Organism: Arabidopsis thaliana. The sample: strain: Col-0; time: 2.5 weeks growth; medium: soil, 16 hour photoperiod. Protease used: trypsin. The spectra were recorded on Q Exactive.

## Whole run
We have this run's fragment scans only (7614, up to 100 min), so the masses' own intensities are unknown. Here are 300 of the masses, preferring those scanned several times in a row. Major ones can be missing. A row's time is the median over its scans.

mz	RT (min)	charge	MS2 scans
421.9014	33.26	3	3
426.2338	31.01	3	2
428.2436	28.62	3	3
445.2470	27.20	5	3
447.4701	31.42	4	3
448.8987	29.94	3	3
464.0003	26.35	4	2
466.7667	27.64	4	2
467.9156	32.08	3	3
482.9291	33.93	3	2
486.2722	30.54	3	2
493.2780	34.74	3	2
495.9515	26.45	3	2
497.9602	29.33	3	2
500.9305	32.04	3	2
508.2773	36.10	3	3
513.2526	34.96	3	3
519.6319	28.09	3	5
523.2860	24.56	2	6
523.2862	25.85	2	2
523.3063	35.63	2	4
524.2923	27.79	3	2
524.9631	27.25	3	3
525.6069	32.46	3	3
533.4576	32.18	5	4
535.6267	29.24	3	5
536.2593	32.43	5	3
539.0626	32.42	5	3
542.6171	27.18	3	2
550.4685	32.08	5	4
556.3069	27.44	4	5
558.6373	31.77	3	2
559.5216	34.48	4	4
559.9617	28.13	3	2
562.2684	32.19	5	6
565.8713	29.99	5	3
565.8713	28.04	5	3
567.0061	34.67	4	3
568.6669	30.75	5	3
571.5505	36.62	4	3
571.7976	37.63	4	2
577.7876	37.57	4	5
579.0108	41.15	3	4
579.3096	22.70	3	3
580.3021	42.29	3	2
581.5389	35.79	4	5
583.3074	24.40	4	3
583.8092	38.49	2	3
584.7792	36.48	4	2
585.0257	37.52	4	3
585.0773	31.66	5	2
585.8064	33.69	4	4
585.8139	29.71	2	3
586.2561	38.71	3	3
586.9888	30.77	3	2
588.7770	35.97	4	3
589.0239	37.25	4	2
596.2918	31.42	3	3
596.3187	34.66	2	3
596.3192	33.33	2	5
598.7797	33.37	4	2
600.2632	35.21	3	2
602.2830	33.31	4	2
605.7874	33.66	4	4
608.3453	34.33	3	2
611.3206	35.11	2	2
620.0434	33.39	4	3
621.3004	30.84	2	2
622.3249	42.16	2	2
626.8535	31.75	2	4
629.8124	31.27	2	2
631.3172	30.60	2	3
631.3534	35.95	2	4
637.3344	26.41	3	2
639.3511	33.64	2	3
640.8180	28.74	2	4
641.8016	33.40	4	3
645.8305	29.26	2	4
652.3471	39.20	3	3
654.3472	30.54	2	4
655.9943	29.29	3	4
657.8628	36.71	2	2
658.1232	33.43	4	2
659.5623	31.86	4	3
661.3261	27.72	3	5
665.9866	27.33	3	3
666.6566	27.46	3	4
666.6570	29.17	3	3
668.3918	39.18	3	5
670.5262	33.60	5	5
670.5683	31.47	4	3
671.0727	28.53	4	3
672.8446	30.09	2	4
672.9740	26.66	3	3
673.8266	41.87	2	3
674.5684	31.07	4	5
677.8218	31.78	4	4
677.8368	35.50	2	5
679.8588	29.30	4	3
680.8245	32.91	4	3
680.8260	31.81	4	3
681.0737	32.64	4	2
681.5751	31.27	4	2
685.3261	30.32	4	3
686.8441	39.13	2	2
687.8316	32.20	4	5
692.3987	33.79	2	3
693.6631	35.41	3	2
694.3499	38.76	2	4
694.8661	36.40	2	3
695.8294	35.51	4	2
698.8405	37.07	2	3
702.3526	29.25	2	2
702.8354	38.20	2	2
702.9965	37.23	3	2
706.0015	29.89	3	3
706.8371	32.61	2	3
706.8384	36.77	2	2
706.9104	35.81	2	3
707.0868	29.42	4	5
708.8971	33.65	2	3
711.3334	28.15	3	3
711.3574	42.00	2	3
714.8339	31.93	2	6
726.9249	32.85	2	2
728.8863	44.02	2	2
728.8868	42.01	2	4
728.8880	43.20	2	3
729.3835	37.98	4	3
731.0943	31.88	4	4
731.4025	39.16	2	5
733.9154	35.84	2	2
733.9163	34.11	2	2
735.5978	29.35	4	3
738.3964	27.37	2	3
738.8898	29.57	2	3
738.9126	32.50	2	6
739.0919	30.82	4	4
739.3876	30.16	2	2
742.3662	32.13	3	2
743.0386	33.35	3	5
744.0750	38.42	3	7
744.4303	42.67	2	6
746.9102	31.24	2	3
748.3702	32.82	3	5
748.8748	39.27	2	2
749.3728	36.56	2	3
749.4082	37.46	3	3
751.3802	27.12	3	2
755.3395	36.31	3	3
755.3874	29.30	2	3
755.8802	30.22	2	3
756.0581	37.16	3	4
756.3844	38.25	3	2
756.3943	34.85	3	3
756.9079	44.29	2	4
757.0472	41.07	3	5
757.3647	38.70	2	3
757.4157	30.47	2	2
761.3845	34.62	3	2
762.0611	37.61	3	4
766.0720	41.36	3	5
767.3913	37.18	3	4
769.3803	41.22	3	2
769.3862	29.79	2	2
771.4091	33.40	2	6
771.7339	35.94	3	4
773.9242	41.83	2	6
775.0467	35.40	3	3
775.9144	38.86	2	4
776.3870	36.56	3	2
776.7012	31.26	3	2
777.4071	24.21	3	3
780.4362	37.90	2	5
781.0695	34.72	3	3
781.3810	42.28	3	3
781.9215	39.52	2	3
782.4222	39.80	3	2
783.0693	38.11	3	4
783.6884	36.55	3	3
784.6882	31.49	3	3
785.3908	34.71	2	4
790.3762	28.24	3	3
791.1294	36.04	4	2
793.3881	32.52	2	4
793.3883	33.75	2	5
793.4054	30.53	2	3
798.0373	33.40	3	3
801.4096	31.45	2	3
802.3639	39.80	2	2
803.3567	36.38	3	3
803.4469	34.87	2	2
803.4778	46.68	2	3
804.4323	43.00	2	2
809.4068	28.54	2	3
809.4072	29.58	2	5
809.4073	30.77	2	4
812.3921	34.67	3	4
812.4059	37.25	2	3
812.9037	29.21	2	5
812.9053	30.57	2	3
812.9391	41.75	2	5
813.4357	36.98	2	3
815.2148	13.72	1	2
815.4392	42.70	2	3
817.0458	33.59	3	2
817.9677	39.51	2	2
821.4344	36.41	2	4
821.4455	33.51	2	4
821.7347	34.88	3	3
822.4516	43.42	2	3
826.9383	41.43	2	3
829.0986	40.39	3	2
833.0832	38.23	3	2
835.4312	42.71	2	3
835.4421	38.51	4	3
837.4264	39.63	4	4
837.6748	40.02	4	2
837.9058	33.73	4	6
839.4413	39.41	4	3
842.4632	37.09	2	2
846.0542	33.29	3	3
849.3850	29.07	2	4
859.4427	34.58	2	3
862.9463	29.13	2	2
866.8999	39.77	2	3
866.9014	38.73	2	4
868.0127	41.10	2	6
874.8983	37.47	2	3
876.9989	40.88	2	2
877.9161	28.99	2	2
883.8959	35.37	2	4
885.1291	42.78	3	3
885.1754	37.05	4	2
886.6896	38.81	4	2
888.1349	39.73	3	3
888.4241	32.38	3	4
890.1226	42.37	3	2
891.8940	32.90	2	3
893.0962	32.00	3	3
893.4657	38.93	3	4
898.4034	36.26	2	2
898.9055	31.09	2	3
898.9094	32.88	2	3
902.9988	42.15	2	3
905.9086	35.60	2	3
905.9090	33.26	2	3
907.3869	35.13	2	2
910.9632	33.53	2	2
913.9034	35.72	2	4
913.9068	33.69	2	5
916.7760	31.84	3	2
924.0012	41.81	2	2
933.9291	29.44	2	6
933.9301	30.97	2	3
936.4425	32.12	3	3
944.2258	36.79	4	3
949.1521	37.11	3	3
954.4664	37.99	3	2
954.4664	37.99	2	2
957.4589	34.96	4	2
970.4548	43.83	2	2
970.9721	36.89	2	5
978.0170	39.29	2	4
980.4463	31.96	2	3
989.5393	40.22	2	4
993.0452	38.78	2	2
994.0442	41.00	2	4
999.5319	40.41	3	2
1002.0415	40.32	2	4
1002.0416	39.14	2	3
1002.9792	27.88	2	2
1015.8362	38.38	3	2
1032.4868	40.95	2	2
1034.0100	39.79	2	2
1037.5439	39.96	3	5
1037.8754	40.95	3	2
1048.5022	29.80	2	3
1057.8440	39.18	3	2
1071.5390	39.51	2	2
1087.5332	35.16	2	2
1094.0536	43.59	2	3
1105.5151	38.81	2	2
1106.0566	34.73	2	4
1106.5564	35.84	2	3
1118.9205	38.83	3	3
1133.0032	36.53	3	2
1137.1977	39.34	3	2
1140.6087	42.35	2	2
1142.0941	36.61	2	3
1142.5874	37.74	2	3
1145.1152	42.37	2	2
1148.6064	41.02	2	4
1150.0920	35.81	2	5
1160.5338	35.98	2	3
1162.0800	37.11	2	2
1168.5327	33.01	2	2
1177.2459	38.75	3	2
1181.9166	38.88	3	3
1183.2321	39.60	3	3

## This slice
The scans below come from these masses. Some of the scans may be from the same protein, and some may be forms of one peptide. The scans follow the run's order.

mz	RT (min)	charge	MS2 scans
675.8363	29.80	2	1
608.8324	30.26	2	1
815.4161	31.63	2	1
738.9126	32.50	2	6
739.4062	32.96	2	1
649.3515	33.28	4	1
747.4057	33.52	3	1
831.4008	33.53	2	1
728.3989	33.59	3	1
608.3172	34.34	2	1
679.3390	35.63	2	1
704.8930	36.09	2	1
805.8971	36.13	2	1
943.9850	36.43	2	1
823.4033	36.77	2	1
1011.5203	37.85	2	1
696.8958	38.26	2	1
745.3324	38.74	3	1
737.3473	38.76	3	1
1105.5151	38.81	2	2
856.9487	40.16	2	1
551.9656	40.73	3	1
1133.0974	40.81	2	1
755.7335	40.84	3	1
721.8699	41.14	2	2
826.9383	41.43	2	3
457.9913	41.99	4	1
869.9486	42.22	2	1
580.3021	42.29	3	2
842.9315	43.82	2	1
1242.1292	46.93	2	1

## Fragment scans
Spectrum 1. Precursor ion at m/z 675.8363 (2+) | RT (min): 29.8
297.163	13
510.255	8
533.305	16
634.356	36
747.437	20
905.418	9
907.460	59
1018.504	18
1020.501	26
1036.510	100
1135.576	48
Possible identities:
- NTVEC[+57.0215]ITGTISR	99%
Marked peaks: y9 (1036.510), y8 (907.460), y10 (1135.576), y6 (634.356), y7 (747.437), y9-H2O (1018.504), y5 (533.305)

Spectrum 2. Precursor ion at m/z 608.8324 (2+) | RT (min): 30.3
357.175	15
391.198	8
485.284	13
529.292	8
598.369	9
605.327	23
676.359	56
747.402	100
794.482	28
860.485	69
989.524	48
Possible identities:
- AGVELAATISER	99%
Marked peaks: y7 (747.402), y8 (860.485), y6 (676.359), y9 (989.524), y5 (605.327), b4 (357.175), y3 (391.198)

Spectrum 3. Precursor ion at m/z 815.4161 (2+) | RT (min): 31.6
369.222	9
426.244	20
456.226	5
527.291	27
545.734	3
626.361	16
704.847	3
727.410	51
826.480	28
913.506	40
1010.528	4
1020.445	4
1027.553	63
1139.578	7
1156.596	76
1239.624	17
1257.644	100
Possible identities:
- VSWTENSVTVTGPPR	99%
Marked peaks: y12 (1257.644), y11 (1156.596), y10 (1027.553), y7 (727.410), y9 (913.506), y8 (826.480), y5 (527.291), y4 (426.244), y12-H2O (1239.624), y6 (626.361), y3 (369.222), y11-NH3 (1139.578), b4-H2O (456.226), y10-NH3 (1010.528)

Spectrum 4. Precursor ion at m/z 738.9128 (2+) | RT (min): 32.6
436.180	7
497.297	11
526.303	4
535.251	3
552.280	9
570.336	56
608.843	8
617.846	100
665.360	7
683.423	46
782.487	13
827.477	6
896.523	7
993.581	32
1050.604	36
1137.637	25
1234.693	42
Possible identities:
- LEPSGPNVLPLNAR	99%
Marked peaks: y12++ (617.846), y5 (570.336), y6 (683.423), y12 (1234.693), y10 (1050.604), y9 (993.581), y11 (1137.637), y7 (782.487), y9++ (497.297), internal PSGPNV (552.280), y12-H2O++ (608.843), y8 (896.523)

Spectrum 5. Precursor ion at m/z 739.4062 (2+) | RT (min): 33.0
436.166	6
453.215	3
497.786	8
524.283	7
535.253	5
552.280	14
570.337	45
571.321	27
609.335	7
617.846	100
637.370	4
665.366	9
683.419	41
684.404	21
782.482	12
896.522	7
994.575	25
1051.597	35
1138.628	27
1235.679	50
Against scan 4, this peptide measures about 0.99 Da heavier. The peaks in common include that scan's y5, y6 and y7. Moved by the same mass, divided by the ion's charge: scan 4's y9 to 994.575, y9++ to 497.786, y10 to 1051.597, y11 to 1138.628, y12 to 1235.679.
Possible identities:
- LEPSGPN[+0.9840]VLPLNAR	95%
Marked peaks: y12 (1235.679), y5 (570.337), y6 (683.419), y10 (1051.597), y11 (1138.628), y9 (994.575), y7 (782.482), y9++ (497.786), y12-H2O++ (609.335)

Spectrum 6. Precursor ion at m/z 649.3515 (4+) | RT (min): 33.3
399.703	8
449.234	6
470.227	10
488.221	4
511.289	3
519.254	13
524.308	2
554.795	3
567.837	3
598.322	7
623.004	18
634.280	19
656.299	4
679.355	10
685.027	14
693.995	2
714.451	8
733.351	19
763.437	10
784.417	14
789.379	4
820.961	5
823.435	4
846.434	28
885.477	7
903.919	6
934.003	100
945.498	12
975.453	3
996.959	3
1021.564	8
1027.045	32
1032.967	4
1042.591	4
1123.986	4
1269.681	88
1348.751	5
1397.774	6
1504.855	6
Possible identities:
- LESLVWPEDKKPQVVLVDQSER	99%
Marked peaks: y16++ (934.003), y11 (1269.681), y17++ (1027.045), y7 (846.434), y5 (634.280), y6 (733.351), y16+++ (623.004), y17+++ (685.027), y4 (519.254), y8 (945.498), internal PEDK (470.227), y13++ (763.437), y15++ (885.477), internal PEDKK (598.322), y12 (1397.774), y14++ (820.961), b5-H2O (524.308)

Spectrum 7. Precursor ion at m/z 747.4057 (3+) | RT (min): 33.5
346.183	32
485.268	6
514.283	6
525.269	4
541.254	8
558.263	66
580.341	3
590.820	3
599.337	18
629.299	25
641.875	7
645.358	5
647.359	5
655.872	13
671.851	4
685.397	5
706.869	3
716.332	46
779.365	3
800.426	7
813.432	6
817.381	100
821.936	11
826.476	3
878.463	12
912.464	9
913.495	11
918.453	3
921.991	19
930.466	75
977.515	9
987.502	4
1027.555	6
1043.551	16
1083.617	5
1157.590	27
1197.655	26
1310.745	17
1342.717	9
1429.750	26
Possible identities:
- GIVQSINVSK[+57.0215]NILTSAPDGNR	90%
Marked peaks: y8 (817.381), y9 (930.466), y5 (558.263), y7 (716.332), y3 (346.183), y11 (1157.590), y13 (1429.750), b11 (1197.655), y6 (629.299), y17++ (921.991), b11++ (599.337), b12 (1310.745), y10 (1043.551), b12++ (655.872), y16++ (878.463), y15++ (821.936), y12 (1342.717), y9-H2O (912.464), y18-NH3++ (977.515), b5 (485.268), b10 (1083.617), b12-NH3++ (647.359), y12++ (671.851), b11-NH3++ (590.820), b6-H2O (580.341), y13-NH3++ (706.869)

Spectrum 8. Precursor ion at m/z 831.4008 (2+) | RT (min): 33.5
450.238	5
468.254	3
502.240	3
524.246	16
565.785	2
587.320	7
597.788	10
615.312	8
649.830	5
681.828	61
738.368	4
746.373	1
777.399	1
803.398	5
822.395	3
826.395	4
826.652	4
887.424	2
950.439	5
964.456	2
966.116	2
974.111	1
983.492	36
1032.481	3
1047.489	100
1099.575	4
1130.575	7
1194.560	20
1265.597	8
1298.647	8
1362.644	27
Possible identities:
- EGLPAFPM[+15.9949]GNIDQTR	99%
Marked peaks: y9 (1047.489), y12++ (681.828), y9-CH4SO (983.492), y12 (1362.644), y10 (1194.560), y9++ (524.246), y10++ (597.788), y11 (1265.597), y12-CH4SO (1298.647), b6 (615.312), a6 (587.320), y12-CH4SO++ (649.830), y7 (803.398), b5-H2O (450.238), y8 (950.439), y13++ (738.368), precursor-H2O++ (822.395), b5 (468.254), y10-CH4SO++ (565.785), y6 (746.373)

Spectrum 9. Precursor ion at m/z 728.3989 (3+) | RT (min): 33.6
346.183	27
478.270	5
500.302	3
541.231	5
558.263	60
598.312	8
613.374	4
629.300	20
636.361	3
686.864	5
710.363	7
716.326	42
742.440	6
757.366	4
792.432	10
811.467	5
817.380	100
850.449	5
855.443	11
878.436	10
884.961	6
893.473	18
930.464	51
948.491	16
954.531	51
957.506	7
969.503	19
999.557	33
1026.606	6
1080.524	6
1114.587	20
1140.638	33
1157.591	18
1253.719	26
Against scan 7, the neutral mass is about 57.02 Da lighter. The peaks in common include scan 7's y3, y5, y6, y7, y8, y9 and y11. Shifted by that mass, divided by the ion's charge: that scan's b11 to 1140.638, b12 to 1253.719, y17++ to 893.473.
Possible identities:
- GIVQSINVSKNILTSAPDGNR	99%
Marked peaks: y8 (817.380), y5 (558.263), y9 (930.464), y7 (716.326), b11 (1140.638), y3 (346.183), b12 (1253.719), y6 (629.300), y17++ (893.473), y11 (1157.591), y18-H2O++ (948.491), y18++ (957.506), y17-NH3++ (884.961), b8 (811.467), y5-NH3 (541.231), y13++ (686.864)

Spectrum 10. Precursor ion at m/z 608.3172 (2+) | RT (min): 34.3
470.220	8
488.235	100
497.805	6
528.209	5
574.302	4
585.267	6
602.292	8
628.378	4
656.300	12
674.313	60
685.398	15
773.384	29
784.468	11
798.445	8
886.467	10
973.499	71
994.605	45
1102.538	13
Possible identities:
- LESLVWPEDK	99%
Marked peaks: y4 (488.235), y8 (973.499), y5 (674.313), y6 (773.384), y9 (1102.538), y5-H2O (656.300), y7 (886.467), y4-H2O (470.220), internal WPED (528.209)
Likely interfering peptide: NIPGNYGLPIVGPIKDR, 3+, precursor 608.35. Ions: y5 (628.378), y6 (685.398), y7 (784.468), y9 (994.605)

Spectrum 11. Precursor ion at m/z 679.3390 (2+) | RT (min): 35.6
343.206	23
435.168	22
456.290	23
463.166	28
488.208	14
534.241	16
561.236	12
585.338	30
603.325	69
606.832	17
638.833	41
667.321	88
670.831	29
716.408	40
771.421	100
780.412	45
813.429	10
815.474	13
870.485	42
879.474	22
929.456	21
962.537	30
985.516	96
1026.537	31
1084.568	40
Possible identities:
- SGEVDVWEIAPR	99%
Marked peaks: y6 (771.421), y8 (985.516), y7 (870.485), y9 (1084.568), y5 (585.338), precursor-NH3++ (670.831), y3 (343.206), y4 (456.290), b5 (488.208)

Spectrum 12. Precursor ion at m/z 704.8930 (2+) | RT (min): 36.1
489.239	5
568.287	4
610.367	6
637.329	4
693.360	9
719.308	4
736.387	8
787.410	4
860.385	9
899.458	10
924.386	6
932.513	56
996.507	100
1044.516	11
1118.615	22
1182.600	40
Possible identities:
- LISVPYVEM[+15.9949]TLK	90%
Marked peaks: y8 (996.507), y8-CH4SO (932.513), y10 (1182.600), y10-CH4SO (1118.615), y7 (899.458), y6 (736.387), y5 (637.329)

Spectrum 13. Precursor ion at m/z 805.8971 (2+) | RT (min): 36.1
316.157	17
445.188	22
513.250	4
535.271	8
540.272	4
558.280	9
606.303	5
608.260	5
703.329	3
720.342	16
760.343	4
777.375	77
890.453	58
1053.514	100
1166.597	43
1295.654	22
Possible identities:
- SDIELYLGNAGTAMR	99%
Marked peaks: y10 (1053.514), y8 (777.375), y9 (890.453), y11 (1166.597), b4 (445.188), y12 (1295.654), y7 (720.342), b5 (558.280), y5 (535.271), y6 (606.303), b5-H2O (540.272), y8-NH3 (760.343), b6-H2O (703.329)

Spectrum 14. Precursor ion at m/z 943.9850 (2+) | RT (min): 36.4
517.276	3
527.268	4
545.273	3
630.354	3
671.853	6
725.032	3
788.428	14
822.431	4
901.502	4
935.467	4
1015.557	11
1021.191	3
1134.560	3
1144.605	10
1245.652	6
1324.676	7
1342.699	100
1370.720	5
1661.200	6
Possible identities:
- VGSGPFPTENLGTGGDLLR	90%
Marked peaks: y13 (1342.699), y8 (788.428), y10 (1015.557), y11 (1144.605), y13-H2O (1324.676), y12 (1245.652), y13++ (671.853), precursor-NH3++ (935.467), b6-H2O (527.268), y16++ (822.431), y9 (901.502), b6 (545.273), a6 (517.276), y6 (630.354)

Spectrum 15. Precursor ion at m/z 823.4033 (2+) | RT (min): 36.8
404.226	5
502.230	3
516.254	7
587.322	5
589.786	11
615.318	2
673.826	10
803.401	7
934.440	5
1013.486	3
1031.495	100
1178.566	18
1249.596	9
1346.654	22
Relative to scan 8, this peptide measures about 16.00 Da lighter. Recurring here: that scan's b6 and y7. Shifted by that mass, divided by the ion's charge: scan 8's y8 to 934.440, y9 to 1031.495, y9++ to 516.254, y10 to 1178.566, y10++ to 589.786.
Possible identities:
- EGLPAFPMGNIDQTR	99%
Marked peaks: y9 (1031.495), y12 (1346.654), y10 (1178.566), y10++ (589.786), y12++ (673.826), y11 (1249.596), y7 (803.401), y9++ (516.254), y8 (934.440), y3 (404.226), a6 (587.322), y9-H2O (1013.486), y4-NH3 (502.230), b6 (615.318)

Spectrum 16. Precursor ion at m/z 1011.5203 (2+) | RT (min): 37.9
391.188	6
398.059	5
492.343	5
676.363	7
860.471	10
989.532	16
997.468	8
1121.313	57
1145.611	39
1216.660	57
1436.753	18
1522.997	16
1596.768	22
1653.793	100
Against scan 2, the neutral mass is about 805.38 Da heavier. Recurring here: scan 2's y3, y6, y8 and y9.
Possible identities:
- VAVVGC[+57.0215]GYAGVELAATISER	90%
Marked peaks: y16 (1653.793), y12 (1216.660), y11 (1145.611), y15 (1596.768), y14 (1436.753), y9 (989.532), y8 (860.471), y6 (676.363), y3 (391.188)

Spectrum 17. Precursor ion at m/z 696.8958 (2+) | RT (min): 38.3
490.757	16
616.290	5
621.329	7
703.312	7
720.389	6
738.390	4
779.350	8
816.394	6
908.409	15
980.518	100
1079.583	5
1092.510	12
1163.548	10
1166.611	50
Against scan 12, the neutral mass is about 15.99 Da lighter. Shifted by that mass: that scan's y5 to 621.329, y6 to 720.389, y8 to 980.518, y10 to 1166.611.
Possible identities:
- LISVPYVEMTLK	90%
Marked peaks: y8 (980.518), y10 (1166.611), y8++ (490.757), y5 (621.329), y6 (720.389), y9 (1079.583)

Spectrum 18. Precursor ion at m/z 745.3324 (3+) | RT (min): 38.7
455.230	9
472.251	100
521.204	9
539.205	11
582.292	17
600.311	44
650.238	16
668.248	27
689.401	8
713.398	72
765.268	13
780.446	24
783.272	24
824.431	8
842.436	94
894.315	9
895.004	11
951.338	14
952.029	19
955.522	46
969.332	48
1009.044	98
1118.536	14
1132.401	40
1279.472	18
Possible identities:
- ASNLEEDEGYFLELQPAER + an aluminium ion in place of three protons (+23.958 Da) (site open)	90%
Marked peaks: y4 (472.251), y7 (842.436), y6 (713.398), b9 (969.332), y8 (955.522), y5 (600.311), b10 (1132.401), b6 (668.248), b7 (783.272), b11 (1279.472), b6-H2O (650.238), b7-H2O (765.268), b5 (539.205), b8-H2O (894.315), y4-NH3 (455.230), y7-H2O (824.431)

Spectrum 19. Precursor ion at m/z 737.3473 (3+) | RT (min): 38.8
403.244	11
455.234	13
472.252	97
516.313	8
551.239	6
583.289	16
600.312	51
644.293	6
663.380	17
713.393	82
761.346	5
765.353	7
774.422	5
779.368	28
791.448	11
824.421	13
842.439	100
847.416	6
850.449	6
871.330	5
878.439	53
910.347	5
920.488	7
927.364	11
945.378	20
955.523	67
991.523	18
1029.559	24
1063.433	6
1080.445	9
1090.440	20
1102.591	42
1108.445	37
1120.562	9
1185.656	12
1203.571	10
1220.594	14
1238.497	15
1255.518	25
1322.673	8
Relative to scan 18, the neutral mass is about 23.96 Da lighter. Recurring here: scan 18's y4, y5, y6, y7 and y8. Moved by the same mass: scan 18's b6 to 644.293, b9 to 945.378, b10 to 1108.445, b11 to 1255.518.
Possible identities:
- ASNLEEDEGYFLELQPAER	99%
Marked peaks: y7 (842.439), y4 (472.252), y6 (713.393), y8 (955.523), y5 (600.312), y9 (1102.591), b10 (1108.445), b11 (1255.518), b10-H2O (1090.440), b9 (945.378), y5-NH3 (583.289), b11-NH3 (1238.497), y7-H2O (824.421), b9-H2O (927.364), a10 (1080.445), y11 (1322.673), b6 (644.293), b8-NH3 (871.330)
Likely interfering peptide: LGEHNIDVLEGNEQFINAAK, 3+, precursor 737.71. Ions: y5 (516.313), y6 (663.380), b7 (779.368), y7 (791.448), b8 (878.439), y8 (920.488), b9 (991.523), b10 (1120.562), y11 (1220.594)

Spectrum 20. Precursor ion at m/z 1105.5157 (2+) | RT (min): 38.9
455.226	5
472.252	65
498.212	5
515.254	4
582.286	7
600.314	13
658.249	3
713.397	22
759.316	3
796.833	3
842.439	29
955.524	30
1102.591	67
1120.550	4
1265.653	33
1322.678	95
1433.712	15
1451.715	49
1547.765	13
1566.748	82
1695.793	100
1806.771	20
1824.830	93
Same neutral mass as scan 19, at another charge and at about the same time. Shared peaks include that scan's y4, y5, y6, y7, y8, y9 and y11.
Possible identities:
- ASNLEEDEGYFLELQPAER	99%
Marked peaks: y14 (1695.793), y11 (1322.678), y15 (1824.830), y13 (1566.748), y9 (1102.591), y4 (472.252), y12 (1451.715), y10 (1265.653), y8 (955.524), y7 (842.439), y6 (713.397), y12-H2O (1433.712), y5 (600.314), y4-NH3 (455.226), b7 (759.316)

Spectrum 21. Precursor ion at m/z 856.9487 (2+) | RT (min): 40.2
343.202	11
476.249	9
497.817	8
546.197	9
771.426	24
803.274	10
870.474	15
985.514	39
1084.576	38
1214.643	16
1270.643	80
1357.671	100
Compared with scan 11, this peptide measures about 355.22 Da heavier. Recurring here: that scan's y3, y6, y7, y8 and y9.
Possible identities:
- ELLSGEVDVWEIAPR	99%
Marked peaks: y12 (1357.671), y11 (1270.643), y8 (985.514), y9 (1084.576), y6 (771.426), y7 (870.474), y3 (343.202)

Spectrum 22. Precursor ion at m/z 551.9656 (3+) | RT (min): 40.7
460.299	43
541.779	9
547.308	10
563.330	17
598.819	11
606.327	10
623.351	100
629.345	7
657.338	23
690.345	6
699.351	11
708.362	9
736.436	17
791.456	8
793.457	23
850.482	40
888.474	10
Possible identities:
- VC[+57.0215]ILGGGFGGLYTALR	90%
Marked peaks: y5 (623.351), y8 (850.482), b7 (657.338), y7 (793.457), y6 (736.436), y5-NH3 (606.327), a7 (629.345)

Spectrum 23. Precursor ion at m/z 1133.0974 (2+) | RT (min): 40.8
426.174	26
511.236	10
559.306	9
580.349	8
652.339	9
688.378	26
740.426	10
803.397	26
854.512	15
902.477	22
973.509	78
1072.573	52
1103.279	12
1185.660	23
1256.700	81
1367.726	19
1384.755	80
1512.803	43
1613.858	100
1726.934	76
Possible identities:
- FDYILTQQALVAVDSGAAINR	99%
Marked peaks: y16 (1613.858), y13 (1256.700), y14 (1384.755), y10 (973.509), y17 (1726.934), y11 (1072.573), y15 (1512.803), y7 (688.378), y8 (803.397), b3 (426.174), y12 (1185.660), y9 (902.477), y14-NH3 (1367.726), b5 (652.339)

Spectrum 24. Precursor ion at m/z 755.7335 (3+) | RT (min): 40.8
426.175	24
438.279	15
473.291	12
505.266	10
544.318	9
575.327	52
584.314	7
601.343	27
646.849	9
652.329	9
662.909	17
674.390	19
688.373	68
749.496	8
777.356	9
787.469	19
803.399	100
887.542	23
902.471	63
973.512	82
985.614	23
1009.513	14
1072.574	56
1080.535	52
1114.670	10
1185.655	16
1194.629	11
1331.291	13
Same neutral mass as scan 23, in a different charge state and at about the same time. The peaks in common include scan 23's b5, y7, y8, y9, y10, y11 and y12.
Possible identities:
- FDYILTQQALVAVDSGAAINR	99%
Marked peaks: y8 (803.399), y10 (973.512), y7 (688.373), y9 (902.471), y11 (1072.574), b9 (1080.535), y6 (601.343), y12 (1185.655), b8 (1009.513), y4 (473.291), internal DYIL (505.266), y5 (544.318), b5 (652.329), y6-NH3 (584.314)

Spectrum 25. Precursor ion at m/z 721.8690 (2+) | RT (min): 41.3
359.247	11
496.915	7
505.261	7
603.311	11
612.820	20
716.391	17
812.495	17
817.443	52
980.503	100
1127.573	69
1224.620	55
Possible identities:
- AFPFYTLEDAIR	99%
Marked peaks: y8 (980.503), y9 (1127.573), y10 (1224.620), y7 (817.443), y10++ (612.820), y6 (716.391), y5 (603.311)

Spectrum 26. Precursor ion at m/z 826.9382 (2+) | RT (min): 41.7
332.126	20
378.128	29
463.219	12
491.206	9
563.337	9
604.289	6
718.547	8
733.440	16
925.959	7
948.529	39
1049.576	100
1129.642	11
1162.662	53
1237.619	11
Possible identities:
- FS[+27.9949]DLLTNTGIQFLR	20%
- [+27.9949]-FSDLLTNTGIQFLR	15%
The fragments leave the site open.
Marked peaks for the leading candidate: y9 (1049.576), y10 (1162.662), y8 (948.529), b3 (378.128), y6 (733.440), a4 (463.219), b4 (491.206), y4 (563.337), b5 (604.289)

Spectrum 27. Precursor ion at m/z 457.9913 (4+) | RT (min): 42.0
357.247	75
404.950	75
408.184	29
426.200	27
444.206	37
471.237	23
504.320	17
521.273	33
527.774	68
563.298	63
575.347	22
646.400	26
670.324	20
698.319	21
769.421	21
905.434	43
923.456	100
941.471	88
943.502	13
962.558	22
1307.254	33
Possible identities:
- TSTPGIFAIGDVAAFPLK with an aluminium ion in place of three protons (+23.958 Da) (unlocalised)	40%
Marked peaks: y9-H2O (923.456), y9 (941.471), y3 (357.247), y10++ (527.774), y11++ (563.298), b5 (444.206), b5-H2O (426.200), y6 (646.400), y9++ (471.237), y5 (575.347), y4 (504.320)

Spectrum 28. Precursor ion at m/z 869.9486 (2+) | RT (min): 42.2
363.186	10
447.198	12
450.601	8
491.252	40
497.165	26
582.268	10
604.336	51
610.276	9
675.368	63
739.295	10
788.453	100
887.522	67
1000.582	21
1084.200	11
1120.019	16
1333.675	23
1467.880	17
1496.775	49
Possible identities:
- IEYDW[+31.9898]LVLALGAESK	85%
Marked peaks: y8 (788.453), y9 (887.522), y7 (675.368), y6 (604.336), y13 (1496.775), y5 (491.252), internal YDW[+31.9898] (497.165), y12 (1333.675), y3 (363.186), b5 (739.295)

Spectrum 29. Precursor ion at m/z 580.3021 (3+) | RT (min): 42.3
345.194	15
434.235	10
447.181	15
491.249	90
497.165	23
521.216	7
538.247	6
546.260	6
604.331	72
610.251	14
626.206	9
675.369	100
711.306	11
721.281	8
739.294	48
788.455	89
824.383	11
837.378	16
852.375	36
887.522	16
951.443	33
Same neutral mass as scan 28, at another charge and at about the same time. Shared peaks include that scan's b5, y5, y6, y7, y8 and y9.
Possible identities:
- IEYDW[+31.9898]LVLALGAESK	85%
Marked peaks: y7 (675.369), y5 (491.249), y8 (788.455), y6 (604.331), b5 (739.294), b6 (852.375), b7 (951.443), internal YDW[+31.9898] (497.165), y9 (887.522), internal YDW[+31.9898]L (610.251), a6 (824.383), internal EYDW[+31.9898] (626.206), b5-H2O (721.281), b4 (521.216), internal DW[+31.9898]LV (546.260)

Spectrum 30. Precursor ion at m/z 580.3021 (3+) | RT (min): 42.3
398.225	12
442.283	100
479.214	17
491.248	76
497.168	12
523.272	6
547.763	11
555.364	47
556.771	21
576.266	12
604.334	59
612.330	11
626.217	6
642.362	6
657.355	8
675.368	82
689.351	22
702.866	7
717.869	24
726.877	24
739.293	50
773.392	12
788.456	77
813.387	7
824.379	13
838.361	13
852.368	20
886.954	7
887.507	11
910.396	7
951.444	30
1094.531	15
Possible identities:
- IEYDW[+31.9898]LVLALGAESK	35%
Marked peaks: y7 (675.368), y8 (788.456), y5 (491.248), y6 (604.334), b5 (739.293), b7 (951.444), b6 (852.368), a6 (824.379), internal YDW[+31.9898] (497.168), y9 (887.507), y7-H2O (657.355)

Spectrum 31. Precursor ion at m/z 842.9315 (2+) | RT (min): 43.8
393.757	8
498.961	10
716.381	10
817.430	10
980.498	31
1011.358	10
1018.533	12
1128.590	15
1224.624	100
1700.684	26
Compared with scan 25, this peptide measures about 242.12 Da heavier. The peaks in common include scan 25's y6, y7, y8 and y10.
Possible identities:
- ELAFPFYTLEDAIR	90%
Marked peaks: y10 (1224.624), y8 (980.498), y6 (716.381), y7 (817.430)

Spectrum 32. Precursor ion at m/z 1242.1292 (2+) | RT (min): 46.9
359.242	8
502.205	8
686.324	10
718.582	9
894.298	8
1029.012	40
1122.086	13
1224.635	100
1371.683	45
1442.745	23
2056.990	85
Possible identities:
- LDVVPGAM[+15.9949]ELAFPFYTLEDAIR	60%
Marked peaks: y10 (1224.635), y18 (2056.990), y11 (1371.683), y18++ (1029.012), y12 (1442.745), y3 (359.242)

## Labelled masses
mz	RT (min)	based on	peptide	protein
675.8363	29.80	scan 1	NTVEC[+57.0215]ITGTISR	At3g58610
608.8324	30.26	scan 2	AGVELAATISER	NDC1
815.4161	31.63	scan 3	VSWTENSVTVTGPPR	At2g45300
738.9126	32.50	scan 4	LEPSGPNVLPLNAR	NDC1
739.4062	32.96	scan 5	LEPSGPN[+0.9840]VLPLNAR	NDC1
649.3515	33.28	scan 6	LESLVWPEDKKPQVVLVDQSER	NDC1
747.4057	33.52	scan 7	GIVQSINVSK[+57.0215]NILTSAPDGNR	NDC1
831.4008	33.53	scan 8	EGLPAFPM[+15.9949]GNIDQTR	At3g58610
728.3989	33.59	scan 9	GIVQSINVSKNILTSAPDGNR	NDC1
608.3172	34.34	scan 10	LESLVWPEDK	NDC1
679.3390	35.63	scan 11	SGEVDVWEIAPR	NDC1
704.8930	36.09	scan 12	LISVPYVEM[+15.9949]TLK	At2g45300
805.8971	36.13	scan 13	SDIELYLGNAGTAMR	At2g45300
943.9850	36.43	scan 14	VGSGPFPTENLGTGGDLLR	PURA
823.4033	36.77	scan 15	EGLPAFPMGNIDQTR	At3g58610
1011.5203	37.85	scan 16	VAVVGC[+57.0215]GYAGVELAATISER	NDC1
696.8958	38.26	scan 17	LISVPYVEMTLK	At2g45300
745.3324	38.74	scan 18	ASNLEEDEGYFLELQPAER with an aluminium ion in place of three protons (+23.958 Da) (unlocalised)	NDC1
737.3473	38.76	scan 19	ASNLEEDEGYFLELQPAER	NDC1
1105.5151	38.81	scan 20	ASNLEEDEGYFLELQPAER	NDC1
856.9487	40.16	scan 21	ELLSGEVDVWEIAPR	NDC1
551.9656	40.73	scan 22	VC[+57.0215]ILGGGFGGLYTALR	NDC1
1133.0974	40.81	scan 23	FDYILTQQALVAVDSGAAINR	At3g58610
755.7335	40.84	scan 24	FDYILTQQALVAVDSGAAINR	At3g58610
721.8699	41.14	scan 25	AFPFYTLEDAIR	NDC1
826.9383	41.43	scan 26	FS[+27.9949]DLLTNTGIQFLR (only a guess)	NDC1, if the peptide is right
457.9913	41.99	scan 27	TSTPGIFAIGDVAAFPLK plus an aluminium ion in place of three protons (+23.958 Da), site not determined (only a guess)	MDAR5, if the peptide is right
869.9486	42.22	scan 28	IEYDW[+31.9898]LVLALGAESK	NDC1
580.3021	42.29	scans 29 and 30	IEYDW[+31.9898]LVLALGAESK	NDC1
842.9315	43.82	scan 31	ELAFPFYTLEDAIR	NDC1
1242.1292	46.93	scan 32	LDVVPGAM[+15.9949]ELAFPFYTLEDAIR (uncertain)	NDC1, if the peptide is right

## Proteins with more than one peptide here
- Scans 1, 8, 15, 23 and 24: 3 peptides of Ketol-acid reductoisomerase, chloroplastic (At3g58610, Q05758). These scans cover residues 345-356, 420-434 and 526-546 of its 591 residues.
- Scans 2, 4, 5, 6, 7, 9, 10, 11, 16, 18, 19, 20, 21, 22, 25, 28, 29 and 31: 13 peptides of Alternative NAD(P)H-ubiquinone oxidoreductase C1, chloroplastic/mitochondrial (NDC1, Q8GXR9). These scans cover residues 83-120, 129-143, 191-205, 214-227, 248-267, 272-292, 318-336 and 361-374 of its 519 residues. Scans 26, 30 and 32 may belong here too.
- Scans 3, 12, 13 and 17: 3 peptides of 3-phosphoshikimate 1-carboxyvinyltransferase, chloroplastic (At2g45300, P05466). These scans cover residues 167-181, 280-291 and 373-387 of its 520 residues.